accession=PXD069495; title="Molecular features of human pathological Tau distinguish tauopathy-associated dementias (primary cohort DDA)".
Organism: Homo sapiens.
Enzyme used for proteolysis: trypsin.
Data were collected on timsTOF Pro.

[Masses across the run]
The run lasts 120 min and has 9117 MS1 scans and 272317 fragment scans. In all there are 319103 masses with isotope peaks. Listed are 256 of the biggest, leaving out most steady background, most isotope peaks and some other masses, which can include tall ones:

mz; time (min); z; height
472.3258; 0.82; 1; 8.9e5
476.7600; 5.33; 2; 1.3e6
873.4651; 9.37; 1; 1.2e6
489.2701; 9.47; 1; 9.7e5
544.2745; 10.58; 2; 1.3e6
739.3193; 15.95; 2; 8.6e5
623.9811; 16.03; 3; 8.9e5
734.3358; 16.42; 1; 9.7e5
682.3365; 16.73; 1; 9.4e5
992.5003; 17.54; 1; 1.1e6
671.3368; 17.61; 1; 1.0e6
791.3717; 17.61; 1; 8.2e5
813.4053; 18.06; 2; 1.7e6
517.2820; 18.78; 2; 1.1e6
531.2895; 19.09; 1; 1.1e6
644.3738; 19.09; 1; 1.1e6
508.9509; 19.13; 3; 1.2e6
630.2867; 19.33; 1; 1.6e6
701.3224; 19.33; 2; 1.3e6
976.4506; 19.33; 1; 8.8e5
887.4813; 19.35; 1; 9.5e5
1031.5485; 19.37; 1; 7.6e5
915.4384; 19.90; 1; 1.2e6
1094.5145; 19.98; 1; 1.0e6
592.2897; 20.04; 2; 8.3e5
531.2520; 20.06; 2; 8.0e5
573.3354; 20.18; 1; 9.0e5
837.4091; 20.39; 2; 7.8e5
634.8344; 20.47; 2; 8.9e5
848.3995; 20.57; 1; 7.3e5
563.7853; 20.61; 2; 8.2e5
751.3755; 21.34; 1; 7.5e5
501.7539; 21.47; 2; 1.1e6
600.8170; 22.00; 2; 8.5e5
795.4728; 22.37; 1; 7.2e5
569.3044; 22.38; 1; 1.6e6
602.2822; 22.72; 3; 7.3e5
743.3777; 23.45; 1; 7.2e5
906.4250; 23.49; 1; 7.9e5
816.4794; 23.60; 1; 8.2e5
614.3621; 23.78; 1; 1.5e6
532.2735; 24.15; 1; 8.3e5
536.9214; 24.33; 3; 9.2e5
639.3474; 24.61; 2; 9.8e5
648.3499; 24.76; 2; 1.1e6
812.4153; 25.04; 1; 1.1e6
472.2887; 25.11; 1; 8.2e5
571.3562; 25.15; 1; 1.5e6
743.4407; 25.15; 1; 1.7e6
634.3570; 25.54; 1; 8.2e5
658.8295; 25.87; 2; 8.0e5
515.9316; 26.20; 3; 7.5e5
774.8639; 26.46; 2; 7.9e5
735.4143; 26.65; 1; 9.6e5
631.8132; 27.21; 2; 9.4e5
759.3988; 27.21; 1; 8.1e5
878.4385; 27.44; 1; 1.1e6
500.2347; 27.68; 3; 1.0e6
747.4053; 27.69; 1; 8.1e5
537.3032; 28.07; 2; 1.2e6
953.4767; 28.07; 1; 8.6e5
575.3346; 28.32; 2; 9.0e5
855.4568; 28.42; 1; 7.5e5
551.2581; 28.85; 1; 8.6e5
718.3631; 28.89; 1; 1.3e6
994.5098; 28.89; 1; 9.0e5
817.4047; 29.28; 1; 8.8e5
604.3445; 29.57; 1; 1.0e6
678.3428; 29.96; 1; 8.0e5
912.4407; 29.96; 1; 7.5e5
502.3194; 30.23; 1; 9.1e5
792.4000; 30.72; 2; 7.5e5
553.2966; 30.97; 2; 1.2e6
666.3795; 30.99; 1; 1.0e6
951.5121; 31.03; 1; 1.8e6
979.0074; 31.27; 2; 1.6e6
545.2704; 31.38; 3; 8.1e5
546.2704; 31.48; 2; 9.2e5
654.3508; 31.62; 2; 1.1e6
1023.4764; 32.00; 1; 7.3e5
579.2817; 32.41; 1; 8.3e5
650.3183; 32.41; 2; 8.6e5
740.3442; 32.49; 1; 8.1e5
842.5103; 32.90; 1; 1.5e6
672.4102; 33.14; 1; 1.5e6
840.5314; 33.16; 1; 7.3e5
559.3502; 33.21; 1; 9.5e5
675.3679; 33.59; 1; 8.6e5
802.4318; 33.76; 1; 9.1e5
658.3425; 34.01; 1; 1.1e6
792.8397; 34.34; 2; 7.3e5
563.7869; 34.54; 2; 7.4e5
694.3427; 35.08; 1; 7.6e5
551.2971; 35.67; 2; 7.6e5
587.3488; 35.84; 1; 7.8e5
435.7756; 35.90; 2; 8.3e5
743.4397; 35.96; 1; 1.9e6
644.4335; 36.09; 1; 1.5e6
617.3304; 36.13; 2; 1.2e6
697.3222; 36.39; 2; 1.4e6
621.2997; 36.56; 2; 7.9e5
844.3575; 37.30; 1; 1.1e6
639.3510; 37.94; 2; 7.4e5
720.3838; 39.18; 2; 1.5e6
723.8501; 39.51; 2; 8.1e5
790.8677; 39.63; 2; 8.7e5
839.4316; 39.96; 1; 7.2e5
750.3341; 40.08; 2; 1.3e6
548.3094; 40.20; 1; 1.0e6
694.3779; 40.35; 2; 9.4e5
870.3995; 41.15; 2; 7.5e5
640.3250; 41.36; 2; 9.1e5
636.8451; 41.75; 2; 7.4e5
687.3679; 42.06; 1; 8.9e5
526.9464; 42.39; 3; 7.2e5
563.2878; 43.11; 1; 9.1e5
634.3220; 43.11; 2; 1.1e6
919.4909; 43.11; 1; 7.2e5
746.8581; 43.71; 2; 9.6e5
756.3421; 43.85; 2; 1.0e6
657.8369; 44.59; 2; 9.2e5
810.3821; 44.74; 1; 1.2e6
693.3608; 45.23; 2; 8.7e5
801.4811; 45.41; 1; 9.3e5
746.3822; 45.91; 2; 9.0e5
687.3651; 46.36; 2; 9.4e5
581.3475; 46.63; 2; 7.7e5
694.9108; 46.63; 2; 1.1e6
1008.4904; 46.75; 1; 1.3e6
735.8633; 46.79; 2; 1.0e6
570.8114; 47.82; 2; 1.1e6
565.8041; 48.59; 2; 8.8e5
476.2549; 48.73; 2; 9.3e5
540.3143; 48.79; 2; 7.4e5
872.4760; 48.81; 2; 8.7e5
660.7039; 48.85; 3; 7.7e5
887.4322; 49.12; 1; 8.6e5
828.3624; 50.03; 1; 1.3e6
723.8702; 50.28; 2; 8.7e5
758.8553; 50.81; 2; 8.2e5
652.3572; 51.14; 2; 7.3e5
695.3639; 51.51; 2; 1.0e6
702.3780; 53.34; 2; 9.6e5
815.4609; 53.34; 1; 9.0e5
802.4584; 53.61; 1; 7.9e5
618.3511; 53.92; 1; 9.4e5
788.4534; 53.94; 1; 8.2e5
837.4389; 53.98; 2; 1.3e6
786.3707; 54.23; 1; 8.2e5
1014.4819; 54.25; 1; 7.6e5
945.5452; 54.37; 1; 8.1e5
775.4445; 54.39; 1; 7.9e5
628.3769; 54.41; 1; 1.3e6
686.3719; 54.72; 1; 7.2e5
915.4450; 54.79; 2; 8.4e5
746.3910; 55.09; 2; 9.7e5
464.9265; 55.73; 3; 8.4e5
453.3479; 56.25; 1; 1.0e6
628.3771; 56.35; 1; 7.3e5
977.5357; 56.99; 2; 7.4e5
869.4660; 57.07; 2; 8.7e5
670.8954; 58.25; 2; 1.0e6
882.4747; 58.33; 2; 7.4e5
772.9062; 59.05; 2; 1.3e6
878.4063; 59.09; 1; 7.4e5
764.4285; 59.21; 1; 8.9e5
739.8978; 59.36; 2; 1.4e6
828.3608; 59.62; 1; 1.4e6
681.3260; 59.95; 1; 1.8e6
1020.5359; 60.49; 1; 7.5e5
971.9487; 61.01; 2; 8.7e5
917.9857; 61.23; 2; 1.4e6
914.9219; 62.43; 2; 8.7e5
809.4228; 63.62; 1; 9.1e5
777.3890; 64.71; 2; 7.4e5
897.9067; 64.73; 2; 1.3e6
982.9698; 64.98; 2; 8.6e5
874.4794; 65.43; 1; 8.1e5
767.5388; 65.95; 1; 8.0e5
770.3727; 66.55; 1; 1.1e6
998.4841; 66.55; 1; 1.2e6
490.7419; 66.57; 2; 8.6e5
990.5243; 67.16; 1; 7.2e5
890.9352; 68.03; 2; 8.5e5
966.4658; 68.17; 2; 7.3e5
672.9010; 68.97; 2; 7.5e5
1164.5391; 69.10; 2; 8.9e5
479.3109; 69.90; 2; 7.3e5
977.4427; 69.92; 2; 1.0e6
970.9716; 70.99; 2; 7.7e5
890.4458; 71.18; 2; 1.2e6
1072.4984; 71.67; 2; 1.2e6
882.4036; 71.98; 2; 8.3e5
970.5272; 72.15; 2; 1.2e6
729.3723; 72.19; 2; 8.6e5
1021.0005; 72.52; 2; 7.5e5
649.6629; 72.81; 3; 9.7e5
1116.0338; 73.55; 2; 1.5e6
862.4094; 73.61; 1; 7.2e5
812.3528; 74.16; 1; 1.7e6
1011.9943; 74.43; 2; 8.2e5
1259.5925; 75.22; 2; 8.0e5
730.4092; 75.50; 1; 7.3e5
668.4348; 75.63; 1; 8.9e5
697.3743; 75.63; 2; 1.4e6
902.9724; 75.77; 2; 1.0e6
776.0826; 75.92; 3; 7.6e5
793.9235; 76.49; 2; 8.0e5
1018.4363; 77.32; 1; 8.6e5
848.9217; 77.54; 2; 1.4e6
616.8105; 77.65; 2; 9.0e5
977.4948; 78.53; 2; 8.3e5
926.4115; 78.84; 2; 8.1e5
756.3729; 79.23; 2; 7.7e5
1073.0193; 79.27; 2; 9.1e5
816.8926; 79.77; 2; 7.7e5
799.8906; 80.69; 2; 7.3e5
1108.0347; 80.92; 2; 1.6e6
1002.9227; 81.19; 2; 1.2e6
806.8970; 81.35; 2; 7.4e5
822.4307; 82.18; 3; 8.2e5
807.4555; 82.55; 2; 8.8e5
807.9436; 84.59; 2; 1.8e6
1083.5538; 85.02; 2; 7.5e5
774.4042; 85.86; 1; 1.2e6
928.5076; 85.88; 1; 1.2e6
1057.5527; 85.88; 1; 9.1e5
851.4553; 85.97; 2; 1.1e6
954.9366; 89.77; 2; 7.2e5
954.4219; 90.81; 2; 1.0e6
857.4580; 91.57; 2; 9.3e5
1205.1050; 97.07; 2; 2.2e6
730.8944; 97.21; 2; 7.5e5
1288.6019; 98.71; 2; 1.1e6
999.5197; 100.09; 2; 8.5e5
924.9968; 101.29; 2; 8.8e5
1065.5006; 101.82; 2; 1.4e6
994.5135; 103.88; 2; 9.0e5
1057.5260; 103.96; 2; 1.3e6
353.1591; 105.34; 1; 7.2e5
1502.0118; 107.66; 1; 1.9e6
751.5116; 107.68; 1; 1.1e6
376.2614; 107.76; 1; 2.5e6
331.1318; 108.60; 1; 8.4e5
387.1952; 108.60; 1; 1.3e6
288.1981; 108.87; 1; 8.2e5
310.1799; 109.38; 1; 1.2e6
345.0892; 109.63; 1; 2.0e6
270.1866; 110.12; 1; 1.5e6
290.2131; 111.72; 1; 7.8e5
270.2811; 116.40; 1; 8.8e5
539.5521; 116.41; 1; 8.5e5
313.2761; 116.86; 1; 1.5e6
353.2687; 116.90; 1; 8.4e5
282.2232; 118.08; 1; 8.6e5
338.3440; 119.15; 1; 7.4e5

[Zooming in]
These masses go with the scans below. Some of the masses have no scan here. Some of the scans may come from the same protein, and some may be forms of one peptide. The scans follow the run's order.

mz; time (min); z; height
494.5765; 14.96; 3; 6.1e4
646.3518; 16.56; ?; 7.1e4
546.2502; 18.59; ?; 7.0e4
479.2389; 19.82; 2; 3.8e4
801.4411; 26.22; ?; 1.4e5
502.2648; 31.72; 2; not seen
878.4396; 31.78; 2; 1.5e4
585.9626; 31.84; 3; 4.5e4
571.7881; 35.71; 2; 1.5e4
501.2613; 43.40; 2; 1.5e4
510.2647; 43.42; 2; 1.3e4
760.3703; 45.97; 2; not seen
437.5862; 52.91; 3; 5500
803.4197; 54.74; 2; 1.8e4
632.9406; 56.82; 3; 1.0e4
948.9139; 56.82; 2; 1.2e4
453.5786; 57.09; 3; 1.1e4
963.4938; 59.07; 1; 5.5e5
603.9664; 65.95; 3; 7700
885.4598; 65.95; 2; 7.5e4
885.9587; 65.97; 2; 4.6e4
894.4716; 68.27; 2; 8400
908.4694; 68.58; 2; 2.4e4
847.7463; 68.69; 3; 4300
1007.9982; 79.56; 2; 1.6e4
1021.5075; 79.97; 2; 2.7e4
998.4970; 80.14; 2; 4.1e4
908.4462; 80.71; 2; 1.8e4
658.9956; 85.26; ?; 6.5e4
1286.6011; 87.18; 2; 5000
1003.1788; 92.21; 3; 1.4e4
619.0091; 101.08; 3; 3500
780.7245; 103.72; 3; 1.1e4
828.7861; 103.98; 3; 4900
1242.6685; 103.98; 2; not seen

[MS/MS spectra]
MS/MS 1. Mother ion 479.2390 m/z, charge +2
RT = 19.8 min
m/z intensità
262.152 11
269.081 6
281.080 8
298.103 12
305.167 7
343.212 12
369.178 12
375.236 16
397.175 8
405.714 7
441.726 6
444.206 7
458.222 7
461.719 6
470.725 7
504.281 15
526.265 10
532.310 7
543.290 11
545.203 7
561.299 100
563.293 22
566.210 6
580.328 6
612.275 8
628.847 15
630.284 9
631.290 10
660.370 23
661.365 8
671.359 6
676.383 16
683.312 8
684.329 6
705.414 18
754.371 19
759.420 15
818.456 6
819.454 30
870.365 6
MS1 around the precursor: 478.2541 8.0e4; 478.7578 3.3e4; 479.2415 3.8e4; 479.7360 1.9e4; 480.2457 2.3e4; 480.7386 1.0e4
Fragment matches: 262.15: y(2) +SR, 375.24: y(3) +L, 504.28: y(4) +E, 561.30: y(5) +G, 660.37: y(6) +V, 298.10: b(3) +GEE[Dehydrated], 397.18: b(4) +V, 543.29: y(5)-H2O, 754.37: y(7)-NH3, 441.73: y(8)-H2O^2+, 369.18: a(4), 470.73: p-NH3^2+
Best candidate: GEE[Dehydrated]VGELSR (about even, 50%); GE[Dehydrated]EVGELSR (less likely, 35%)
The peaks do not settle the modification site.
From: 2',3'-cyclic-nucleotide 3'-phosphodiesterase (CNP, P09543)

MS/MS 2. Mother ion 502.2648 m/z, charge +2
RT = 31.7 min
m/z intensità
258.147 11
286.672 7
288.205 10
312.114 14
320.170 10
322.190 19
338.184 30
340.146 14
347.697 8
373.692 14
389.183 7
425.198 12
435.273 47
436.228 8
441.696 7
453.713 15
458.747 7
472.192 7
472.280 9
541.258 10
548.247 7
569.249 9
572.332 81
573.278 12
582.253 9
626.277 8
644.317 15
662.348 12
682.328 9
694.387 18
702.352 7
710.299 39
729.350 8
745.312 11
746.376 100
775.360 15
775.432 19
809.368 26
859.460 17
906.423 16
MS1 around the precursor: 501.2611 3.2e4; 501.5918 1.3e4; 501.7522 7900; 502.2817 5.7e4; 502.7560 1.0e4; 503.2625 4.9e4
Fragment matches: 322.19: y(2) +FR, 435.27: y(3) +L, 572.33: y(4) +H, 286.67: y(4)^2+, 746.38: y(5) +C[Propionamide], 373.69: y(5)^2+, 859.46: y(6) +I, 458.75: y(7)^2+ +G, 258.15: b(3) +SGI, 569.25: b(5) +C[Propionamide]H, 682.33: b(6) +L, 729.35: y(5)-NH3, 541.26: a(5), 312.11: internal C[Propionamide]H, 425.20: internal IC[Propionamide]H
Best candidate: SGIC[Propionamide]HLFR (almost certain, 99%)
From: Aspartate--tRNA ligase, cytoplasmic (DARS1, P14868)

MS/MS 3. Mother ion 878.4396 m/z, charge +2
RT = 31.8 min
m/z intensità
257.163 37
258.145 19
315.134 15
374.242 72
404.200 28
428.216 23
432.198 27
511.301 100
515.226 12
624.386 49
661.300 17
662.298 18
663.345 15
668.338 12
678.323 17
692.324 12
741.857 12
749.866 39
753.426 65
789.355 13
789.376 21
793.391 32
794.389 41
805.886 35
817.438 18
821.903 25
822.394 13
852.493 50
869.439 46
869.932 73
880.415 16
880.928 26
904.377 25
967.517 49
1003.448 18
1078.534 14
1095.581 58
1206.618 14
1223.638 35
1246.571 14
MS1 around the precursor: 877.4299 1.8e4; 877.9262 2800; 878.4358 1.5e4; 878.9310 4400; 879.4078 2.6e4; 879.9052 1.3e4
Fragment matches: 374.24: y(3) +VQK, 511.30: y(4) +H, 624.39: y(5) +L, 753.43: y(6) +E, 852.49: y(7) +V, 967.52: y(8) +D, 1095.58: y(9) +Q, 1223.64: y(10) +Q, 749.87: y(12)^2+ +C[Propionamide]T, 793.39: y(13)^2+ +S, 821.90: y(14)^2+ +G, 258.15: b(3) +IGS, 432.20: b(4) +C[Propionamide], 661.30: b(6) +TQ, 789.36: b(7) +Q, 904.38: b(8) +D, 1003.45: b(9) +V, 257.16: y(2)-H2O, 1078.53: y(9)-NH3, 1206.62: y(10)-NH3, 515.23: b(5)-H2O, 404.20: a(4), 869.44: p-H2O^2+, 869.93: p-NH3^2+
Best candidate: IGSC[Propionamide]TQQDVELHVQK (almost certain, 99%)
From: Aspartate--tRNA ligase, cytoplasmic (DARS1, P14868)

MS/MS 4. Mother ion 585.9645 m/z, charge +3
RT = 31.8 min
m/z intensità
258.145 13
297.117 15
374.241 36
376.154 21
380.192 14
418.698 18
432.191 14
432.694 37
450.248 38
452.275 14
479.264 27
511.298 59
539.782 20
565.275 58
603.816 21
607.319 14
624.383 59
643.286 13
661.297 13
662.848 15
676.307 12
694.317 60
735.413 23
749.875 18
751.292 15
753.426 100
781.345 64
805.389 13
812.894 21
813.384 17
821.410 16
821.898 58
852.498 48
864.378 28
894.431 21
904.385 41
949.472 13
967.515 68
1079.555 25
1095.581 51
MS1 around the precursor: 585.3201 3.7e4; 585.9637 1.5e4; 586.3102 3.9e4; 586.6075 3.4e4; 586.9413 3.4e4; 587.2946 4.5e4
The same neutral mass as scan 3, at another charge and at about the same time. The peaks in common include that scan's y(4), y(5), y(6), y(7), y(8), y(9), y(12)^2+ and y(14)^2+.
Fragment matches: 374.24: y(3) +VQK, 511.30: y(4) +H, 624.38: y(5) +L, 753.43: y(6) +E, 852.50: y(7) +V, 967.52: y(8) +D, 1095.58: y(9) +Q, 662.85: y(11)^2+ +TQ, 749.88: y(12)^2+ +C[Propionamide], 821.90: y(14)^2+ +GS, 258.15: b(3) +IGS, 432.19: b(4) +C[Propionamide], 661.30: b(6) +TQ, 904.39: b(8) +QD, 805.39: b(14)^2+, 735.41: y(6)-H2O, 539.78: y(9)-NH3^2+, 603.82: y(10)-NH3^2+, 812.89: y(14)-H2O^2+, 813.38: y(14)-NH3^2+, 643.29: b(6)-H2O, 380.19: internal ELH, 479.26: internal VELH
Best candidate: IGSC[Propionamide]TQQDVELHVQK (almost certain, 99%)
From: Aspartate--tRNA ligase, cytoplasmic (DARS1, P14868)

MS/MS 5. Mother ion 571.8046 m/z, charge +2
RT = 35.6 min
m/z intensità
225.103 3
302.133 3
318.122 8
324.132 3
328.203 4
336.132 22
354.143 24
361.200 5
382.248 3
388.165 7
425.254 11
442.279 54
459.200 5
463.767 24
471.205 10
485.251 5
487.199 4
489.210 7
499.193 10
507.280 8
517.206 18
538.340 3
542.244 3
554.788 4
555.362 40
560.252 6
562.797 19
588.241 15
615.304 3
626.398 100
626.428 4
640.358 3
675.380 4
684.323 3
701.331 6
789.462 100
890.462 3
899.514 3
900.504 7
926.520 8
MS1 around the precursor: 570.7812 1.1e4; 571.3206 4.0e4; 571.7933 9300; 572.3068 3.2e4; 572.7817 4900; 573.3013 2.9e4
Fragment matches: 442.28: y(4), 555.36: y(5) +L, 626.40: y(6) +A, 789.46: y(7) +Y, 926.52: y(8) +H, 463.77: y(8)^2+, 507.28: y(9)^2+ +S, 354.14: b(3) +ESH, 517.21: b(4) +Y, 588.24: b(5) +A, 701.33: b(6) +L, 328.20: y(3)-NH3, 425.25: y(4)-NH3, 538.34: y(5)-NH3, 336.13: b(3)-H2O, 499.19: b(4)-H2O, 489.21: a(4), 562.80: p-H2O^2+, 388.17: internal SHY, 459.20: internal SHYA, 485.25: internal HYAL
Best candidate: ESHYALPLGR (almost certain, 99%)
From: Small ribosomal subunit protein eS8 (RPS8, P62241)

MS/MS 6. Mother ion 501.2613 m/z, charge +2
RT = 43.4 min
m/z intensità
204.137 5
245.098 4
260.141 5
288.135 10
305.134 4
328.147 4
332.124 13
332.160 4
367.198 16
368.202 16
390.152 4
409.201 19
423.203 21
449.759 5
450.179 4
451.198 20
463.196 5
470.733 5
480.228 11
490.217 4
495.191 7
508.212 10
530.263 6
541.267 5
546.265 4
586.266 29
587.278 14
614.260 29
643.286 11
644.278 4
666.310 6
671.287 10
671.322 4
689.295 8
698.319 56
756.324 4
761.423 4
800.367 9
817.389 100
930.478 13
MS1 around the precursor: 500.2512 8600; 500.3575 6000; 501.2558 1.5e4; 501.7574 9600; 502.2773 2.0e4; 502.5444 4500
Fragment matches: 204.14: y(2) +GK, 367.20: y(3) +Y, 530.26: y(4) +Y, 587.28: y(5) +G, 817.39: y(7) +FT[Dehydrated], 409.20: y(7)^2+, 930.48: y(8) +I, 800.37: y(7)-NH3, 288.14: internal FT[Dehydrated]G, 451.20: internal FT[Dehydrated]GY
Best candidate: AIFT[Dehydrated]GYYGK (highly likely, 90%)
From: 2',3'-cyclic-nucleotide 3'-phosphodiesterase (CNP, P09543)

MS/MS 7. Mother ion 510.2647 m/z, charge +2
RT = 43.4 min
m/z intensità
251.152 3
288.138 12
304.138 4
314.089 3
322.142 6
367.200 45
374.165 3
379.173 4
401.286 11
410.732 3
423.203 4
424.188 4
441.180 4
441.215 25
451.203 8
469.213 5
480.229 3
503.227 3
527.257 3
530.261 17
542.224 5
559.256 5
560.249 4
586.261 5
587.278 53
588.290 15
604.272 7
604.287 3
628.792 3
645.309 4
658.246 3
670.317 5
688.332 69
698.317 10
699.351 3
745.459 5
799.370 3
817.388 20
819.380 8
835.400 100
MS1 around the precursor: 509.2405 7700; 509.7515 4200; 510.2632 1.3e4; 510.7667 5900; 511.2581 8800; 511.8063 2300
Relative to scan 6, the neutral mass is about 18.01 Da heavier. Shared peaks include that scan's y(3), y(4) and y(5). Shifted by that mass: scan 6's y(7) to 835.40.
Fragment matches: 367.20: y(3) +YGK, 530.26: y(4) +Y, 587.28: y(5) +G, 688.33: y(6) +T, 835.40: y(7) +F, 670.32: y(6)-H2O, 817.39: y(7)-H2O, 322.14: internal TGY, 441.18: internal GYYG
Best candidate: AIFTGYYGK (highly likely, 95%)
From: 2',3'-cyclic-nucleotide 3'-phosphodiesterase (CNP, P09543)

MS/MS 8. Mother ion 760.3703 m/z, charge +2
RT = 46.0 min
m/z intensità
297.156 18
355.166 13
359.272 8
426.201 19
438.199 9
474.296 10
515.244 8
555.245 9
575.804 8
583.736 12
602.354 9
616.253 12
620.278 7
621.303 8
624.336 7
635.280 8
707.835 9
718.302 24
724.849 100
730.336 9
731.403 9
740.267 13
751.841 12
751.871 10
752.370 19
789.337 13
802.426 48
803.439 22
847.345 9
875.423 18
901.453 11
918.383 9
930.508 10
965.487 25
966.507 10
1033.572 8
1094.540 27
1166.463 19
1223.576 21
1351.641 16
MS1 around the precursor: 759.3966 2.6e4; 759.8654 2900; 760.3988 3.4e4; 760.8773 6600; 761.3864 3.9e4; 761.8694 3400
Fragment matches: 359.27: y(3) +VLK, 474.30: y(4) +D, 602.35: y(5) +Q, 731.40: y(6) +Q[Deamidated], 802.43: y(7) +A, 965.49: y(8) +Y, 1094.54: y(9) +E, 1223.58: y(10) +E, 1351.64: y(12) +GA, 724.85: y(13)^2+ +P, 297.16: b(4), 426.20: b(5) +E, 555.25: b(6) +E, 718.30: b(7) +Y, 789.34: b(8) +A, 918.38: b(9) +Q[Deamidated], 751.84: p-NH3^2+
Best candidate: APGAEEYAQ[Deamidated]QDVLK (almost certain, 98%)
From: 2',3'-cyclic-nucleotide 3'-phosphodiesterase (CNP, P09543)

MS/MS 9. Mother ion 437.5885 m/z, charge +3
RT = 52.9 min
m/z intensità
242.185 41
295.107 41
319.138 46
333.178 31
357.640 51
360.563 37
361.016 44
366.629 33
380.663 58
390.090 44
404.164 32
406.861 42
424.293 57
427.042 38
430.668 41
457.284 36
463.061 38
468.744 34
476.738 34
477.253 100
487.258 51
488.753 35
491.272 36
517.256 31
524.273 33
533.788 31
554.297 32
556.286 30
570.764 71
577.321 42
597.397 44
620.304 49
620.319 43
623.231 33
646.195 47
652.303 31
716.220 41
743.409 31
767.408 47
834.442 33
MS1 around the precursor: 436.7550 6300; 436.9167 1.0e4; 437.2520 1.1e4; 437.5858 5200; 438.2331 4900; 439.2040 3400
Fragment matches: 333.18: y(3) +GEK, 620.30: y(5) +C[Propionamide]L, 834.44: y(7) +TI, 477.25: y(8)-H2O^2+, 533.79: y(9)-H2O^2+
Best candidate: LLLHTIC[Propionamide]LGEK (highly likely, 90%)
From: Nucleoplasmin-2 (NPM2, Q86SE8)

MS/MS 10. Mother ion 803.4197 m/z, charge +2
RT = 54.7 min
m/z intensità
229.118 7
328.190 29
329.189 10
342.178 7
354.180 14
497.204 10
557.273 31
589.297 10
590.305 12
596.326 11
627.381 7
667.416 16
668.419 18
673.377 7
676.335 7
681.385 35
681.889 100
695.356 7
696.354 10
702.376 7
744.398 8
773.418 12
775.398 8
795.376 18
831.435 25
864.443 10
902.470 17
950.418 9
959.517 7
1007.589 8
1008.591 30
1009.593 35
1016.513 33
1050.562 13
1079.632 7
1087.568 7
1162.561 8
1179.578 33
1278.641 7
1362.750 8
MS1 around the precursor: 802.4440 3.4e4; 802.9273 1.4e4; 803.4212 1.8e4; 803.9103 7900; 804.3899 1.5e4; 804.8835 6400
Fragment matches: 744.40: y(6), 831.44: y(7) +S, 902.47: y(8) +A, 1016.51: y(9) +N, 1179.58: y(10) +Y, 1278.64: y(11) +V, 229.12: b(2) +ID, 328.19: b(3) +V, 775.40: b(7), 1162.56: y(10)-NH3
Best candidate: IDVVYNASNNELVR (almost certain, 99%)
From: Small ribosomal subunit protein eS8 (RPS8, P62241)

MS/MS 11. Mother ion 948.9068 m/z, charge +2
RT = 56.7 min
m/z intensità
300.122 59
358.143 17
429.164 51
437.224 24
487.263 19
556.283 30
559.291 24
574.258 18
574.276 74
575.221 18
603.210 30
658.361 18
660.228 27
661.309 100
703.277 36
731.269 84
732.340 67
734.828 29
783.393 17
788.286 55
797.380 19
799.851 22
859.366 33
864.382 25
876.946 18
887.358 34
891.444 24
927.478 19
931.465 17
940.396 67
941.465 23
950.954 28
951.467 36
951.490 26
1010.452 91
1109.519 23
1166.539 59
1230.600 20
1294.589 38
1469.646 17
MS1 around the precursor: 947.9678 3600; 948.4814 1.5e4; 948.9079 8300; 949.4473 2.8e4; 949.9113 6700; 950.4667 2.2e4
Fragment matches: 574.28: y(4), 661.31: y(5) +S, 732.34: y(6) +A, 1010.45: y(8) +FM, 1109.52: y(9) +V, 1166.54: y(10) +G, 1294.59: y(12) +GA, 734.83: y(13)^2+ +C[Propionamide], 300.12: b(3) +PSD, 429.16: b(4) +E, 603.21: b(5) +C[Propionamide], 660.23: b(6) +G, 731.27: b(7) +A, 788.29: b(8) +G, 887.36: b(9) +V, 703.28: a(7), 859.37: a(9), 940.40: p-NH3^2+
Best candidate: PSDEC[Propionamide]GAGVFMASHFDR (almost certain, 99%)
From: Ubiquitin-ribosomal protein eS31 fusion protein (RPS27A, P62979)

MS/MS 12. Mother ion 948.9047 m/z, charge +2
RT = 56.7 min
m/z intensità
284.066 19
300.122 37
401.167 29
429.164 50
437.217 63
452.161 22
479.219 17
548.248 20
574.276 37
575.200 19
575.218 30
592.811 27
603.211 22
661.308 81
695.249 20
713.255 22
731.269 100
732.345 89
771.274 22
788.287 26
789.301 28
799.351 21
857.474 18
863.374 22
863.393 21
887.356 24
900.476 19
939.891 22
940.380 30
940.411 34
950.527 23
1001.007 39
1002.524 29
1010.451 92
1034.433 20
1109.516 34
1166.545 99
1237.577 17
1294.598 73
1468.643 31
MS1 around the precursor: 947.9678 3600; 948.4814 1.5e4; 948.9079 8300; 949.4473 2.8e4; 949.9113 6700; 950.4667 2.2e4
Same precursor as scan 11 and at about the same time. Recurring here: that scan's b(9), y(4), y(5), y(6), y(8), y(9), y(10) and y(12).
Fragment matches: 437.22: y(3) +FDR, 574.28: y(4) +H, 661.31: y(5) +S, 732.35: y(6) +A, 863.37: y(7) +M, 1010.45: y(8) +F, 1109.52: y(9) +V, 1166.55: y(10) +G, 1237.58: y(11) +A, 1294.60: y(12) +G, 1468.64: y(13) +C[Propionamide], 799.35: y(14)^2+ +E, 300.12: b(3) +PSD, 429.16: b(4) +E, 603.21: b(5) +C[Propionamide], 731.27: b(7) +GA, 788.29: b(8) +G, 887.36: b(9) +V, 1034.43: b(10) +F, 713.26: b(7)-H2O, 401.17: a(4), 575.22: a(5), 939.89: p-H2O^2+, 940.38: p-NH3^2+
Best candidate: PSDEC[Propionamide]GAGVFMASHFDR (almost certain, 99%)
From: Ubiquitin-ribosomal protein eS31 fusion protein (RPS27A, P62979)

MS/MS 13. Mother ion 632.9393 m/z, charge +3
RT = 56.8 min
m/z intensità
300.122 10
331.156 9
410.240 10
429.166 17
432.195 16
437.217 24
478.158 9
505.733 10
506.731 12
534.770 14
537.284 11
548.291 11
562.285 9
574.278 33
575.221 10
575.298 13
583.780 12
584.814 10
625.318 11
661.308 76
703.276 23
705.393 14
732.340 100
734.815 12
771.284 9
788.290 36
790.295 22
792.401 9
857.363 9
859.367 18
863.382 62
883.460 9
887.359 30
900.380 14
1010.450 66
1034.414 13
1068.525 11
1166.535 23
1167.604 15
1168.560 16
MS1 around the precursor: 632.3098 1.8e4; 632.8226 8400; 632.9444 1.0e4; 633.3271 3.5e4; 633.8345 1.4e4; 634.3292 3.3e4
The same neutral mass as scan 12, at another charge and at about the same time. The peaks in common include that scan's b(10), y(3), y(4), y(5), y(6), y(7), y(8) and y(10).
Fragment matches: 437.22: y(3) +FDR, 574.28: y(4) +H, 661.31: y(5) +S, 331.16: y(5)^2+, 732.34: y(6) +A, 863.38: y(7) +M, 432.20: y(7)^2+, 1010.45: y(8) +F, 505.73: y(8)^2+, 1166.54: y(10) +GV, 583.78: y(10)^2+, 734.82: y(13)^2+ +C[Propionamide]GA, 900.38: y(16)^2+ +SDE, 300.12: b(3) +PSD, 429.17: b(4) +E, 788.29: b(8), 887.36: b(9) +V, 1034.41: b(10) +F, 859.37: a(9)
Best candidate: PSDEC[Propionamide]GAGVFMASHFDR (almost certain, 99%)
From: Ubiquitin-ribosomal protein eS31 fusion protein (RPS27A, P62979)

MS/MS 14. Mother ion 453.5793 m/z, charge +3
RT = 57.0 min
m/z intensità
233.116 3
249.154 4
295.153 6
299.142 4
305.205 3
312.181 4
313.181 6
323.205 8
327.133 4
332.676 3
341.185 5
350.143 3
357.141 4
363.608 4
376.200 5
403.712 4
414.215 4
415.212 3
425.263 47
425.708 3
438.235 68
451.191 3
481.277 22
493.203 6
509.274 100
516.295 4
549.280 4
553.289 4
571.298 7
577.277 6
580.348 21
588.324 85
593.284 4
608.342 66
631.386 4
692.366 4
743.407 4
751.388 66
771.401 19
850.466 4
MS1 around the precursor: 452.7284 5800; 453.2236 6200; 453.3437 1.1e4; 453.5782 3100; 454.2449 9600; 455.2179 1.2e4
Fragment matches: 312.18: y(2) +HR, 425.26: y(3) +L, 588.32: y(4) +Y, 751.39: y(5) +Y, 376.20: y(5)^2+, 850.47: y(6) +V, 438.24: b(4), 509.27: b(5) +A, 608.34: b(6) +V, 771.40: b(7) +Y, 295.15: y(2)-NH3, 571.30: y(4)-NH3, 323.21: b(3)-H2O, 481.28: a(5), 580.35: a(6), 743.41: a(7), 299.14: internal YY-CO, 327.13: internal YY, 414.22: internal YLH, 577.28: internal YYLH
Best candidate: QVLD[Dehydrated]AVYYLHR (more likely than not, 80%)
From: Calcium/calmodulin-dependent protein kinase type 1D (CAMK1D, Q8IU85), if the peptide is right

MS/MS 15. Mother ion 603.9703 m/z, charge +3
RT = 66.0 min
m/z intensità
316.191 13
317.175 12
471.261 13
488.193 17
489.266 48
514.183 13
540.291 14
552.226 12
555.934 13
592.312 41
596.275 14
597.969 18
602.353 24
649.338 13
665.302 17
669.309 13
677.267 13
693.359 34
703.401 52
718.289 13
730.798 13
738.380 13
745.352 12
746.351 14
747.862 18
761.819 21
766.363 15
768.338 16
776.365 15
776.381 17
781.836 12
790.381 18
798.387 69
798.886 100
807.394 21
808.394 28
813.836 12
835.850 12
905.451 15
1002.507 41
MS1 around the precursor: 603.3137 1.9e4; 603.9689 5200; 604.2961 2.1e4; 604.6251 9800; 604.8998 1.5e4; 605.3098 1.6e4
Fragment matches: 489.27: y(4), 602.35: y(5) +I, 703.40: y(6) +T, 1002.51: y(9) +PSD, 747.86: y(13)^2+, 798.39: y(14)^2+ +T, 316.19: b(3) +TIT, 808.39: b(7), 905.45: b(8) +P, 471.26: y(4)-H2O, 790.38: b(7)-H2O, 597.97: p-H2O^3+, 798.89: y(14)^2+ 13C
Best candidate: TITLEVEPSDTIENVK, carrying a sodium ion in place of a proton (+21.982 Da) at an undetermined site (about even, 40%)
From: Ubiquitin-ribosomal protein eS31 fusion protein (RPS27A, P62979) (or a close relative), if the peptide is right

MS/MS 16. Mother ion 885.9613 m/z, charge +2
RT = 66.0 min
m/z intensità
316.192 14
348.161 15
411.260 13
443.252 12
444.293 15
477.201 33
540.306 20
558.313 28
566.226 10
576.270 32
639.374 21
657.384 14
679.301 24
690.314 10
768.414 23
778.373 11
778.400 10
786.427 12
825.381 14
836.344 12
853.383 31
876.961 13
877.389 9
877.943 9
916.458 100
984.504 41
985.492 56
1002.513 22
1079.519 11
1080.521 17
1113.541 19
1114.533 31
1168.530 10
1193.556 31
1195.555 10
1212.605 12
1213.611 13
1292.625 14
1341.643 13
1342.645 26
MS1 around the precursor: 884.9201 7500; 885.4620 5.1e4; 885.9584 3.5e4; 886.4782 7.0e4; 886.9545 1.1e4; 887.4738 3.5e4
Fragment matches: 985.49: y(9), 1114.53: y(10) +E, 1213.61: y(11) +V, 1342.65: y(12) +E, 316.19: b(3) +TIT, 558.31: b(5) +LE, 657.38: b(6) +V, 786.43: b(7) +E, 411.26: b(4)-H2O, 540.31: b(5)-H2O, 639.37: b(6)-H2O, 768.41: b(7)-H2O, 876.96: p-H2O^2+, 443.25: internal TLEV
Best candidate: TITLEVEPSDTIEN[Ammonia-loss]VK (less likely, 35%)
From: Ubiquitin-ribosomal protein eS31 fusion protein (RPS27A, P62979) (or a close relative), if the peptide is right

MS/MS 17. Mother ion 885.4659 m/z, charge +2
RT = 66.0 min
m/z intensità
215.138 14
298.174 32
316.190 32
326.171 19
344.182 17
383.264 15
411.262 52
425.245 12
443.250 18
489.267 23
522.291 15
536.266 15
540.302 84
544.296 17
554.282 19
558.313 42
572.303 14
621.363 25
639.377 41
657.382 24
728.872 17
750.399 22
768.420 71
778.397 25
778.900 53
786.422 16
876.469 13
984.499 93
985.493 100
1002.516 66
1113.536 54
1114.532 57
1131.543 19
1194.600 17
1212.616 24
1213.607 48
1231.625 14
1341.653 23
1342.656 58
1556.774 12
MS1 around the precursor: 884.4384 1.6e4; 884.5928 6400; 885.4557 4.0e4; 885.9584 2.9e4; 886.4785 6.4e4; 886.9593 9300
Fragment matches: no ion series assigned
Best candidate: no confident match

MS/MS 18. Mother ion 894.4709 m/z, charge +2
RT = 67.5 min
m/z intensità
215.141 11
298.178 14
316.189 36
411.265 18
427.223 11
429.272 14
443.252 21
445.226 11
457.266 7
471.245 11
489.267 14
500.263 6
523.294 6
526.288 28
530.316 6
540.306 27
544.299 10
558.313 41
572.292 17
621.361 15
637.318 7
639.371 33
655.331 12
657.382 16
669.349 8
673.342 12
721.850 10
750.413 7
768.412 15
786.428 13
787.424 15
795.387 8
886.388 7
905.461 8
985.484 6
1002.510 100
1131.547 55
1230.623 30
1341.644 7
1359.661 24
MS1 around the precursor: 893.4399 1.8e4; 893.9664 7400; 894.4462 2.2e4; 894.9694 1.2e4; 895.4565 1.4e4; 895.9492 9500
Fragment matches: 489.27: y(4), 905.46: y(8), 1002.51: y(9) +P, 1131.55: y(10) +E, 1230.62: y(11) +V, 1359.66: y(12) +E, 215.14: b(2) +TI, 316.19: b(3) +T, 429.27: b(4) +L, 558.31: b(5) +E, 657.38: b(6) +V, 786.43: b(7) +E, 985.48: y(9)-NH3, 1341.64: y(12)-H2O, 298.18: b(3)-H2O, 411.27: b(4)-H2O, 540.31: b(5)-H2O, 639.37: b(6)-H2O, 768.41: b(7)-H2O, 530.32: a(5), 443.25: internal TLEV, 457.27: internal ITLE, 471.25: internal LEVE
Best candidate: TITLEVEPSDTIENVK (almost certain, 99%)
From: Ubiquitin-ribosomal protein eS31 fusion protein (RPS27A, P62979) (or a close relative)

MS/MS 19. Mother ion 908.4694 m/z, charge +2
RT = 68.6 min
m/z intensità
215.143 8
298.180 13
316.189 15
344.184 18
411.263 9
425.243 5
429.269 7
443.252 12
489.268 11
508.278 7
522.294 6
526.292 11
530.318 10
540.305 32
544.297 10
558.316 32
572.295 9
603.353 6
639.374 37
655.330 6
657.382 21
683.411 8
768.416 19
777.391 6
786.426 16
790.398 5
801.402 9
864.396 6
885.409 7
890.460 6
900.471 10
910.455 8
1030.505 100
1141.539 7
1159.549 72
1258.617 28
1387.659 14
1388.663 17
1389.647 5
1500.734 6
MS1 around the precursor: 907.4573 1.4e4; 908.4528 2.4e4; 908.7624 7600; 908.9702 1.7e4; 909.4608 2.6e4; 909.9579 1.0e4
Fragment matches: 489.27: y(4), 1030.51: y(9), 1159.55: y(10) +E, 1258.62: y(11) +V, 1387.66: y(12) +E, 1500.73: y(13) +L, 801.40: y(14)^2+ +T, 316.19: b(3) +TIT, 429.27: b(4) +L, 558.32: b(5) +E, 657.38: b(6) +V, 786.43: b(7) +E, 1141.54: y(10)-H2O, 298.18: b(3)-H2O, 411.26: b(4)-H2O, 540.31: b(5)-H2O, 639.37: b(6)-H2O, 768.42: b(7)-H2O, 530.32: a(5), 344.18: internal TLE, 443.25: internal TLEV, 1388.66: y(12) 13C
Best candidate: TITLEVEPS[Formyl]DTIENVK (less likely, 25%); TITLEVEPSDT[Formyl]IENVK (less likely, 10%)
The peaks do not settle the modification site.
From: Ubiquitin-ribosomal protein eS31 fusion protein (RPS27A, P62979) (or a close relative), if the peptide is right

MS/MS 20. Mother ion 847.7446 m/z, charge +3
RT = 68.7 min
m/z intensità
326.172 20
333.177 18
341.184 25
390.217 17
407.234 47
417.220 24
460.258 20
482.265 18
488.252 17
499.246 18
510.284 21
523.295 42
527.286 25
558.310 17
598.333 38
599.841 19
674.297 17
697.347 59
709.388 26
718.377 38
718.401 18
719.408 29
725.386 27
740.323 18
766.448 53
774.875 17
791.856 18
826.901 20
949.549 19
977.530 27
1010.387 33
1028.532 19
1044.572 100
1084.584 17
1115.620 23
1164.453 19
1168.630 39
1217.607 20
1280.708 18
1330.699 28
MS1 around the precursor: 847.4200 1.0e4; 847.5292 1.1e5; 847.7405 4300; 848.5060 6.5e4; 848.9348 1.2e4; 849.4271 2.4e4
Fragment matches: 407.23: y(3) +KPY, 719.41: y(6) +LAQ, 1044.57: y(9) +PEV, 1115.62: y(10) +A, 558.31: y(10)^2+, 1010.39: b(10), 1164.45: b(12) +PG, 326.17: internal PEV, 488.25: internal PGYVA
Best candidate: GDVM[Oxidation]STAC[Propionamide]GTPGYVAPEVLAQKPY (more likely than not, 70%); GDVMSTAC[Propionamide]GTP[Oxidation]GYVAPEVLAQKPY (less likely, 5%)
The peaks do not settle the modification site.
From: Calcium/calmodulin-dependent protein kinase type 1D (CAMK1D, Q8IU85), if the peptide is right

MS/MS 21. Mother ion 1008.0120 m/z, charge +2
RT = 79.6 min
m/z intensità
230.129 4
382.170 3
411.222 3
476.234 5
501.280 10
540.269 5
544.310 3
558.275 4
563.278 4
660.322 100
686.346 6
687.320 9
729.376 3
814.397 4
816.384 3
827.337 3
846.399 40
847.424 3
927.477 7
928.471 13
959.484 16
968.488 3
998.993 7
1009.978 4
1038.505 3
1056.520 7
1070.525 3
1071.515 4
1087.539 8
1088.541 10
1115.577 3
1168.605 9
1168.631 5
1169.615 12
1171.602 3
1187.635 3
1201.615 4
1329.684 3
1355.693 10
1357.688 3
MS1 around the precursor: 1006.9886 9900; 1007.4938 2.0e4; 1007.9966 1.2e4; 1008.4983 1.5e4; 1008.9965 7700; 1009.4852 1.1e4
Fragment matches: 476.23: y(4), 563.28: y(5) +S, 660.32: y(6) +P, 846.40: y(7) +W, 959.48: y(8) +L, 1088.54: y(9) +Q[Deamidated], 1201.62: y(10) +L, 1329.68: y(11) +Q, 729.38: y(12)^2+ +Q, 558.28: b(5), 686.35: b(6) +Q, 814.40: b(7) +Q, 927.48: b(8) +L, 1056.52: b(9) +Q[Deamidated], 1169.62: b(10) +L, 1355.69: b(11) +W, 1070.53: y(9)-H2O, 1071.52: y(9)-NH3, 411.22: b(4)-H2O, 540.27: b(5)-H2O, 1038.51: b(9)-H2O, 998.99: p-H2O^2+
Best candidate: VELSEQQLQ[Deamidated]LWPSDVDK (highly likely, 95%)
From: 2',3'-cyclic-nucleotide 3'-phosphodiesterase (CNP, P09543)

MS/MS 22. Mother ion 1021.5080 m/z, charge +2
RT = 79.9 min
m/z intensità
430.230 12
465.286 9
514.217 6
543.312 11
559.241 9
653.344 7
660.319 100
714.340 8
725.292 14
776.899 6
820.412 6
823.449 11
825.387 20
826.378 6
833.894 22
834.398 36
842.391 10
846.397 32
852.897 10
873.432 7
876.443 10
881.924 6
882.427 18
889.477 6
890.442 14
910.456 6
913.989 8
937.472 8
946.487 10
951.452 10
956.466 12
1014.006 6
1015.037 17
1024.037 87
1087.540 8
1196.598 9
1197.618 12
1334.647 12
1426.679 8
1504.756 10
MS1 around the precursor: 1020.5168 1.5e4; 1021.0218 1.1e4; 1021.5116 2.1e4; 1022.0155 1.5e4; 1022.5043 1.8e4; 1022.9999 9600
Fragment matches: 660.32: y(6), 846.40: y(7) +W, 1087.54: y(9) +QL, 714.34: b(6), 842.39: b(7) +Q, 1196.60: b(10) +LQL, 937.47: b(8)-H2O
Best candidate: [Formyl]-VELSEQQLQLWPSDVDK (less likely, 30%); VELS[Formyl]EQQLQLWPSDVDK (less likely, 5%)
The peaks do not settle the modification site.
From: 2',3'-cyclic-nucleotide 3'-phosphodiesterase (CNP, P09543), if the peptide is right

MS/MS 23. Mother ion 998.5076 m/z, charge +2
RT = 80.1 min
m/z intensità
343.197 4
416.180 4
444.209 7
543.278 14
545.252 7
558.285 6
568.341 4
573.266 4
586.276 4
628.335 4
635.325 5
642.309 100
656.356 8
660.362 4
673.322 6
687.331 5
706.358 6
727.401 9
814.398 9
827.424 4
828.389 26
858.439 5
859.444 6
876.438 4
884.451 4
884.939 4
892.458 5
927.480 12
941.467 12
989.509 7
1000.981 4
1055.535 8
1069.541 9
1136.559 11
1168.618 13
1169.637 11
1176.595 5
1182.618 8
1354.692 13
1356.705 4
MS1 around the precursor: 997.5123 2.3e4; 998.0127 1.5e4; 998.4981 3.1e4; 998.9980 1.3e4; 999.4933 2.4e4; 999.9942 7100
Compared with scan 21, this peptide measures about 19.01 Da lighter. The peaks in common include that scan's b(5), b(7) and b(8). Shifted by that mass: scan 21's y(9) to 1069.54, y(10) to 1182.62.
Fragment matches: 343.20: y(3) +VD[Dehydrated]K, 545.25: y(5) +SD, 642.31: y(6) +P, 828.39: y(7) +W, 941.47: y(8) +L, 1069.54: y(9) +Q, 1182.62: y(10) +L, 884.45: y(15)^2+, 558.29: b(5), 814.40: b(7) +QQ, 927.48: b(8) +L, 1055.54: b(9) +Q, 1168.62: b(10) +L, 1354.69: b(11) +W, 989.51: p-H2O^2+
Best candidate: VELSEQQLQLWPSDVD[Dehydrated]K (more likely than not, 75%); VELSEQQLQLWPS[Dehydrated]DVDK (less likely, 5%); VELSEQQLQLWPSD[Dehydrated]VDK (less likely, 5%)
The peaks do not settle the modification site.
From: 2',3'-cyclic-nucleotide 3'-phosphodiesterase (CNP, P09543)

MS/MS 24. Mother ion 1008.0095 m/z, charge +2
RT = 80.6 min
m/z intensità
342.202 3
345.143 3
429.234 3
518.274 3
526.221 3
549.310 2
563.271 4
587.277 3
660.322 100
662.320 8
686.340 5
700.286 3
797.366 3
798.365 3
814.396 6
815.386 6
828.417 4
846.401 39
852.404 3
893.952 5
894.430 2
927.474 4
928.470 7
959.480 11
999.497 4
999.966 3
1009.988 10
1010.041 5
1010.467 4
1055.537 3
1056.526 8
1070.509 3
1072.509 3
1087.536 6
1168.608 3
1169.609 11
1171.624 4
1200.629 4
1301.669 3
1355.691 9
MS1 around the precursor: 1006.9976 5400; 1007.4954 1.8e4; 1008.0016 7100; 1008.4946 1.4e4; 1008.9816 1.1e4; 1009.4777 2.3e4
Same precursor as scan 21. A modification may sit on another residue here, which would move the fragments between the two sites. The peaks in common include that scan's b(6), b(9), b(10), b(11), y(5), y(6), y(7) and y(8).
Fragment matches: 563.27: y(5), 660.32: y(6) +P, 846.40: y(7) +W, 959.48: y(8) +L, 1087.54: y(9) +Q, 1200.63: y(10) +L, 893.95: y(15)^2+, 342.20: b(3) +VEL, 429.23: b(4) +S, 686.34: b(6) +EQ, 815.39: b(7) +Q[Deamidated], 928.47: b(8) +L, 1056.53: b(9) +Q, 1169.61: b(10) +L, 1355.69: b(11) +W, 1070.51: y(9)-NH3, 797.37: b(7)-H2O, 798.37: b(7)-NH3, 999.50: p-NH3^2+, 345.14: internal SEQ
Best candidate: VELSEQQ[Deamidated]LQLWPSDVDK (highly likely, 95%)
From: 2',3'-cyclic-nucleotide 3'-phosphodiesterase (CNP, P09543)

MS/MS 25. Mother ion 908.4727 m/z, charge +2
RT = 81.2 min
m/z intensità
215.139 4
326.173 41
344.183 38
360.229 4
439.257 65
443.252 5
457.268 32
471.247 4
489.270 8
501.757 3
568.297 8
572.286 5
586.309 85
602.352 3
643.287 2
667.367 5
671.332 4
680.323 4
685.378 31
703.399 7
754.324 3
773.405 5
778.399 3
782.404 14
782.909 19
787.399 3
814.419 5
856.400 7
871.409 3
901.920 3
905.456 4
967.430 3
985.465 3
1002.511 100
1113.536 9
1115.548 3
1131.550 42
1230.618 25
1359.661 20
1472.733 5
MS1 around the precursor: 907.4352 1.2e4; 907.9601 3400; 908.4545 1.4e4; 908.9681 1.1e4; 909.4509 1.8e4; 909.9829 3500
Against scan 18, the neutral mass is about 28.00 Da heavier. The peaks in common include that scan's y(4), y(8), y(9), y(10), y(11) and y(12). Shifted by that mass: that scan's b(4) to 457.27, b(5) to 586.31, b(6) to 685.38, b(7) to 814.42.
Fragment matches: 360.23: y(3) +NVK, 489.27: y(4) +E, 602.35: y(5) +I, 703.40: y(6) +T, 905.46: y(8) +SD, 1002.51: y(9) +P, 501.76: y(9)^2+, 1131.55: y(10) +E, 1230.62: y(11) +V, 1359.66: y(12) +E, 680.32: y(12)^2+, 1472.73: y(13) +L, 787.40: y(14)^2+ +T, 344.18: b(3) +[Formyl]-TIT, 457.27: b(4) +L, 586.31: b(5) +E, 685.38: b(6) +V, 814.42: b(7) +E, 1113.54: b(10) +PSD, 471.25: y(4)-H2O, 671.33: y(12)-H2O^2+, 778.40: y(14)-H2O^2+, 326.17: b(3)-H2O, 439.26: b(4)-H2O, 568.30: b(5)-H2O, 667.37: b(6)-H2O, 215.14: a(2), 443.25: internal TLEV
Best candidate: [Formyl]-TITLEVEPSDTIENVK (more likely than not, 80%); TIT[Formyl]LEVEPSDTIENVK (less likely, 5%)
The peaks do not settle the modification site.
From: Ubiquitin-ribosomal protein eS31 fusion protein (RPS27A, P62979) (or a close relative)

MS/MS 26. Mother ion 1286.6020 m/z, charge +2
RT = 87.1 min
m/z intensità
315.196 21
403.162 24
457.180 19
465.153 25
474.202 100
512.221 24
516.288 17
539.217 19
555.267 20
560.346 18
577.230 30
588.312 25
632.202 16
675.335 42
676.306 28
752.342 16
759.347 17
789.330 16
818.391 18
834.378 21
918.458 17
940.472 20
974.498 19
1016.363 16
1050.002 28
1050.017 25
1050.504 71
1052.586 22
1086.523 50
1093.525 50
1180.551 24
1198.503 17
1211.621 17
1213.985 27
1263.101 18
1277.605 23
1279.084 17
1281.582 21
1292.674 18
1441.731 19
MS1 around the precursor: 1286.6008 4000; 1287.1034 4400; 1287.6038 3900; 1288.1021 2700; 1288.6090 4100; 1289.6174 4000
Fragment matches: 588.31: y(6), 675.34: y(7) +S, 918.46: y(10) +SGV, 1050.00: y(21)^2+, 403.16: b(3) +DC[Propionamide]L, 474.20: b(4) +A, 759.35: b(7) +PST, 1277.61: p-H2O^2+
Best candidate: DC[Propionamide]LAPSTLC[Propionamide]SFISSSSGVSGVGAER (highly likely, 90%)
From: Calcium/calmodulin-dependent protein kinase type 1D (CAMK1D, Q8IU85)

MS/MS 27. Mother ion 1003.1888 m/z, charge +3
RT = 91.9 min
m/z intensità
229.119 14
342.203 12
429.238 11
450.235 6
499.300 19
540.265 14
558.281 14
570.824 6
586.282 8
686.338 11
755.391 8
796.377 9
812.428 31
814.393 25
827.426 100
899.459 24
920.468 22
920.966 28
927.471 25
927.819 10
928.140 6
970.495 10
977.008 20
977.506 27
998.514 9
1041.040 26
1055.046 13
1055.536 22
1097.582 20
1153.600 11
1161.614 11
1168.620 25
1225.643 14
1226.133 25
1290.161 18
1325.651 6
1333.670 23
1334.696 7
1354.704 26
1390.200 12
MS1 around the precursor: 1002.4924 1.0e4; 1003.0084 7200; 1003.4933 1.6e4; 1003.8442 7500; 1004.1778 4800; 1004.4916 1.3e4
Relative to scan 21, the neutral mass is about 992.54 Da heavier. Shared peaks include that scan's b(5), b(6), b(7) and b(8). Moved by the same mass, divided by the ion's charge: that scan's y(12)^2+ to 1225.64 (y(21)^2+ here).
Fragment matches: 499.30: y(4), 812.43: y(7) +PTD, 899.46: y(8) +S, 450.24: y(8)^2+, 570.82: y(10)^2+ +KL, 827.43: y(15)^2+, 920.47: y(16)^2+ +W, 977.01: y(17)^2+ +L, 1041.04: y(18)^2+ +Q, 1097.58: y(19)^2+ +L, 1161.61: y(20)^2+ +Q, 1225.64: y(21)^2+ +Q, 1290.16: y(22)^2+ +E, 1333.67: y(23)^2+ +S, 229.12: b(2) +VE, 342.20: b(3) +L, 429.24: b(4) +S, 558.28: b(5) +E, 686.34: b(6) +Q, 814.39: b(7) +Q, 927.47: b(8) +L, 1055.54: b(9) +Q, 1168.62: b(10) +L, 1354.70: b(11) +W, 998.51: b(17)^2+, 1055.05: b(18)^2+ +L, 540.27: b(5)-H2O, 796.38: b(7)-H2O, 920.97: y(16)^2+ 13C, 977.51: y(17)^2+ 13C
Best candidate: VELSEQQLQLWPSDVDKLSPTDNLPR (almost certain, 99%)
From: 2',3'-cyclic-nucleotide 3'-phosphodiesterase (CNP, P09543)

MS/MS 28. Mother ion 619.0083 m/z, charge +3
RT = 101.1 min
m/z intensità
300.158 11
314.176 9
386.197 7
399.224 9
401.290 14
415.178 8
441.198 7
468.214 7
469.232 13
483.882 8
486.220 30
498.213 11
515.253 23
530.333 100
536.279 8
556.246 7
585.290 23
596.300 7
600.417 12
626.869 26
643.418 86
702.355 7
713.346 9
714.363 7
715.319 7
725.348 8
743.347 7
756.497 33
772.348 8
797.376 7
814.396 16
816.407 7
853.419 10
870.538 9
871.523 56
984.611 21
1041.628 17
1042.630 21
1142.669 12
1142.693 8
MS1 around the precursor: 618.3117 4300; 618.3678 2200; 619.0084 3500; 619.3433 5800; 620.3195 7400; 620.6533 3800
Fragment matches: 401.29: y(3) +ILR, 530.33: y(4) +E, 643.42: y(5) +L, 756.50: y(6) +L, 871.52: y(7) +D, 984.61: y(8) +L, 1041.63: y(9) +G, 1142.67: y(10) +T, 415.18: b(4), 486.22: b(5) +A, 585.29: b(6) +V, 713.35: b(7) +Q, 814.40: b(8) +T, 626.87: y(11)-H2O^2+, 468.21: b(5)-H2O, 797.38: b(8)-NH3, 853.42: b(9)-H2O, 300.16: internal VEA, 399.22: internal VEAV, 1042.63: y(9) 13C
Best candidate: ADVEAVQTGLDLLEILR (almost certain, 99%)
From: 2',3'-cyclic-nucleotide 3'-phosphodiesterase (CNP, P09543)

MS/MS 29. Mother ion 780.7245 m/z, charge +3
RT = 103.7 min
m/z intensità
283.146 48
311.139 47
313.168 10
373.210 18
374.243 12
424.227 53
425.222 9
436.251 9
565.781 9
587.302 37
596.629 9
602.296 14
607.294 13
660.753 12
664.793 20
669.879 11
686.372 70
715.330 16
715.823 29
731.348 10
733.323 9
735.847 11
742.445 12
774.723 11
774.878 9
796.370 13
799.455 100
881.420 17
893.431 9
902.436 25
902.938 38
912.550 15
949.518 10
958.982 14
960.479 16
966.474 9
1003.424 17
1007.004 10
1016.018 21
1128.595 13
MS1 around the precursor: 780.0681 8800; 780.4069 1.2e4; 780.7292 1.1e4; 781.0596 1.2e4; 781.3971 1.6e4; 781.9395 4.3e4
Fragment matches: 373.21: y(3) +EPK, 587.30: y(5) +DV, 686.37: y(6) +V, 799.46: y(7) +L, 912.55: y(8) +L, 1128.60: y(10) +DT, 669.88: y(12)^2+ +PL, 902.44: y(16)^2+, 958.98: y(17)^2+ +L, 311.14: b(2) +YF, 424.23: b(3) +I, 893.43: y(16)-H2O^2+, 1007.00: y(18)-NH3^2+, 283.15: a(2), 774.72: p-H2O^3+, 374.24: internal FIL, 902.94: y(16)^2+ 13C
Best candidate: YFILPDSLPLDTLLVDVEPK and an iron(III) ion in place of three protons (+52.911 Da), position not fixed by the fragments (highly likely, 90%)
From: Small nuclear ribonucleoprotein Sm D1 (SNRPD1, P62314)

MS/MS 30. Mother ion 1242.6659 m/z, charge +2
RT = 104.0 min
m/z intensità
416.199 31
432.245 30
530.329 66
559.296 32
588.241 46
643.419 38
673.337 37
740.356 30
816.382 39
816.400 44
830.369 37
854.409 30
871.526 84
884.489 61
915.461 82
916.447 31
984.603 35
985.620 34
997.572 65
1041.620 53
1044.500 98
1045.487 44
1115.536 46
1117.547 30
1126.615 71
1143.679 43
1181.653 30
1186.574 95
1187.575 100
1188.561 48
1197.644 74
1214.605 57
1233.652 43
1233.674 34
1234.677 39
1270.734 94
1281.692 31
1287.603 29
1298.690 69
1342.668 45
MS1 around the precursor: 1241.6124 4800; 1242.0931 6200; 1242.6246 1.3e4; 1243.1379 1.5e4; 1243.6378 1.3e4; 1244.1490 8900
Compared with scan 28, the neutral mass is about 629.31 Da heavier. Recurring here: scan 28's y(4), y(5), y(7), y(8) and y(9). Shifted by that mass: that scan's b(4) to 1044.50 (b(10) here), b(5) to 1115.54 (b(11) here), b(6) to 1214.61 (b(12) here), b(7) to 1342.67 (b(13) here).
Fragment matches: 530.33: y(4), 643.42: y(5) +L, 871.53: y(7) +DL, 984.60: y(8) +L, 1041.62: y(9) +G, 1270.73: y(11) +QT, 559.30: b(5), 816.40: b(8) +AAD, 915.46: b(9) +V, 1044.50: b(10) +E, 1115.54: b(11) +A, 1214.61: b(12) +V, 1342.67: b(13) +Q, 1126.62: y(21)-H2O^2+, 1233.67: p-H2O^2+, 416.20: internal LGC[Propionamide]A
Best candidate: ITLGC[Propionamide]AADVEAVQTGLDLLEILR (almost certain, 99%)
From: 2',3'-cyclic-nucleotide 3'-phosphodiesterase (CNP, P09543)

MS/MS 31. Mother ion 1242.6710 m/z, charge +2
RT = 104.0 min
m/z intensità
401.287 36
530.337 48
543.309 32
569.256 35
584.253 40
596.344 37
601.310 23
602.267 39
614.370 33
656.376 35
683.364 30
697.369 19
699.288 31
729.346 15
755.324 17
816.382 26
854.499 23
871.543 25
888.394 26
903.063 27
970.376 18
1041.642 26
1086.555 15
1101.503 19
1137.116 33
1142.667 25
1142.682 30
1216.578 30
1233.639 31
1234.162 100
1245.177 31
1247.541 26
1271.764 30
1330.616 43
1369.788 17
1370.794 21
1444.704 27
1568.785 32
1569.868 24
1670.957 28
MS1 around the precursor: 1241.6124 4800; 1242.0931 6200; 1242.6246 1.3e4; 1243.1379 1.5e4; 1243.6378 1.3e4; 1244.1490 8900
The same precursor as scan 30 and at about the same time. Shared peaks include scan 30's b(8), y(4) and y(9).
Fragment matches: 401.29: y(3) +ILR, 530.34: y(4) +E, 1041.64: y(9), 1142.68: y(10) +T, 1369.79: y(12) +VQ, 1569.87: y(14) +EA, 816.38: b(8), 854.50: y(7)-NH3, 683.36: b(7)-H2O, 1234.16: p-NH3^2+, 1370.79: y(12) 13C
Best candidate: ITLGC[Propionamide]AADVEAVQTGLDLLEILR (more likely than not, 65%)
From: 2',3'-cyclic-nucleotide 3'-phosphodiesterase (CNP, P09543), if the peptide is right

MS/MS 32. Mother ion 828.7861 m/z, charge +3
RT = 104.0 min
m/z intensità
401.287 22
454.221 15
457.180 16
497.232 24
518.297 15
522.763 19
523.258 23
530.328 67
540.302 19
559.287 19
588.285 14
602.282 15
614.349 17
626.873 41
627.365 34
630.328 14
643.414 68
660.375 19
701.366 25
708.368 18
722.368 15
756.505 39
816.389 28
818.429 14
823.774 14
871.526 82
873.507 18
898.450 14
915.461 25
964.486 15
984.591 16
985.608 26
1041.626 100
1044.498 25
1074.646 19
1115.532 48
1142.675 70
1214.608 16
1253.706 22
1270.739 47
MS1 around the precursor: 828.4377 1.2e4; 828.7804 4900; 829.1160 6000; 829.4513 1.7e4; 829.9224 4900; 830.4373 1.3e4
Same neutral mass as scan 30, in a different charge state and at about the same time. The peaks in common include that scan's b(10), b(11), b(12), y(4), y(5), y(7), y(9) and y(11).
Fragment matches: 401.29: y(3) +ILR, 530.33: y(4) +E, 643.41: y(5) +L, 756.51: y(6) +L, 871.53: y(7) +D, 1041.63: y(9) +GL, 1142.68: y(10) +T, 1270.74: y(11) +Q, 559.29: b(5), 630.33: b(6) +A, 701.37: b(7) +A, 816.39: b(8) +D, 915.46: b(9) +V, 1044.50: b(10) +E, 1115.53: b(11) +A, 1214.61: b(12) +V, 1253.71: y(11)-NH3, 626.87: y(11)-H2O^2+, 627.37: y(11)-NH3^2+
Best candidate: ITLGC[Propionamide]AADVEAVQTGLDLLEILR (almost certain, 99%)
From: 2',3'-cyclic-nucleotide 3'-phosphodiesterase (CNP, P09543)

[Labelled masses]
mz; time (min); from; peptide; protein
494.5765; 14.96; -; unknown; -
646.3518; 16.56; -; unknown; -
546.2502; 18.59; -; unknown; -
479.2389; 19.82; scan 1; GEE[Dehydrated]VGELSR (site uncertain); CNP
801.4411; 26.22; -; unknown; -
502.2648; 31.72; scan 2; SGIC[Propionamide]HLFR; DARS1
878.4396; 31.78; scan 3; IGSC[Propionamide]TQQDVELHVQK; DARS1
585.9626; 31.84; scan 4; IGSC[Propionamide]TQQDVELHVQK; DARS1
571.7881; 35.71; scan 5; ESHYALPLGR; RPS8
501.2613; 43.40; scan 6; AIFT[Dehydrated]GYYGK; CNP
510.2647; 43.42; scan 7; AIFTGYYGK; CNP
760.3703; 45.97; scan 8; APGAEEYAQ[Deamidated]QDVLK; CNP
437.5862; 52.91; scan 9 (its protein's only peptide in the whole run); LLLHTIC[Propionamide]LGEK; NPM2 (rests on one peptide)
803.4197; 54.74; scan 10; IDVVYNASNNELVR; RPS8
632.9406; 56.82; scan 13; PSDEC[Propionamide]GAGVFMASHFDR; RPS27A
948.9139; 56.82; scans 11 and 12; PSDEC[Propionamide]GAGVFMASHFDR; RPS27A
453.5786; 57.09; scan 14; QVLD[Dehydrated]AVYYLHR (uncertain); CAMK1D, if the peptide is right
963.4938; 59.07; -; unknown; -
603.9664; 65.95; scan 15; TITLEVEPSDTIENVK with a sodium ion in place of a proton (+21.982 Da); the site is not settled (only a guess); RPS27A (or a close relative), if the peptide is right
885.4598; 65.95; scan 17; unknown; -
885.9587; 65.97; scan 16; TITLEVEPSDTIEN[Ammonia-loss]VK (only a guess); RPS27A (or a close relative), if the peptide is right
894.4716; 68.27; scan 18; TITLEVEPSDTIENVK; RPS27A (or a close relative)
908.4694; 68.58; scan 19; TITLEVEPS[Formyl]DTIENVK (only a guess); RPS27A (or a close relative), if the peptide is right
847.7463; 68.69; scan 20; GDVM[Oxidation]STAC[Propionamide]GTPGYVAPEVLAQKPY (uncertain); CAMK1D, if the peptide is right
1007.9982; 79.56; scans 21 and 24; VELSEQQLQ[Deamidated]LWPSDVDK; CNP
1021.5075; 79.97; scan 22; [Formyl]-VELSEQQLQLWPSDVDK (only a guess); CNP, if the peptide is right
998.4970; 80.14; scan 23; VELSEQQLQLWPSDVD[Dehydrated]K (site uncertain); CNP
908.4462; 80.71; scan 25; [Formyl]-TITLEVEPSDTIENVK (site uncertain); RPS27A (or a close relative)
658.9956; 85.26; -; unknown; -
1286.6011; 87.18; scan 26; DC[Propionamide]LAPSTLC[Propionamide]SFISSSSGVSGVGAER; CAMK1D
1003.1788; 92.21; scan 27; VELSEQQLQLWPSDVDKLSPTDNLPR; CNP
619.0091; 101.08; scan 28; ADVEAVQTGLDLLEILR; CNP
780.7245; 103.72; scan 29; YFILPDSLPLDTLLVDVEPK, carrying an iron(III) ion in place of three protons (+52.911 Da) at an undetermined site; SNRPD1
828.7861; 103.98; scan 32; ITLGC[Propionamide]AADVEAVQTGLDLLEILR; CNP
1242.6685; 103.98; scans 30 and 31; ITLGC[Propionamide]AADVEAVQTGLDLLEILR; CNP

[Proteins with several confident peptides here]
- Scans 1, 6, 7, 8, 21, 23, 24, 27, 28, 30 and 32: 7 peptides of 2',3'-cyclic-nucleotide 3'-phosphodiesterase (CNP, P09543). These scans cover residues 262-275, 300-325, 331-353, 361-369 and 392-400 of its 421 residues. Scans 22 and 31 may belong here too.
- Scans 2, 3 and 4: 2 peptides of Aspartate--tRNA ligase, cytoplasmic (DARS1, P14868). These scans cover residues 127-141 and 200-207 of its 501 residues.
- Scans 5 and 10: 2 peptides of Small ribosomal subunit protein eS8 (RPS8, P62241). These scans cover residues 79-92 and 114-123 of its 208 residues.
- Scans 11, 12, 13, 18 and 25: 2 peptides of Ubiquitin-ribosomal protein eS31 fusion protein (RPS27A, P62979). These scans cover residues 12-27 and 122-138 of its 156 residues. 1 of the peptides could also come from a close relative. Scans 15, 16 and 19 may belong here too.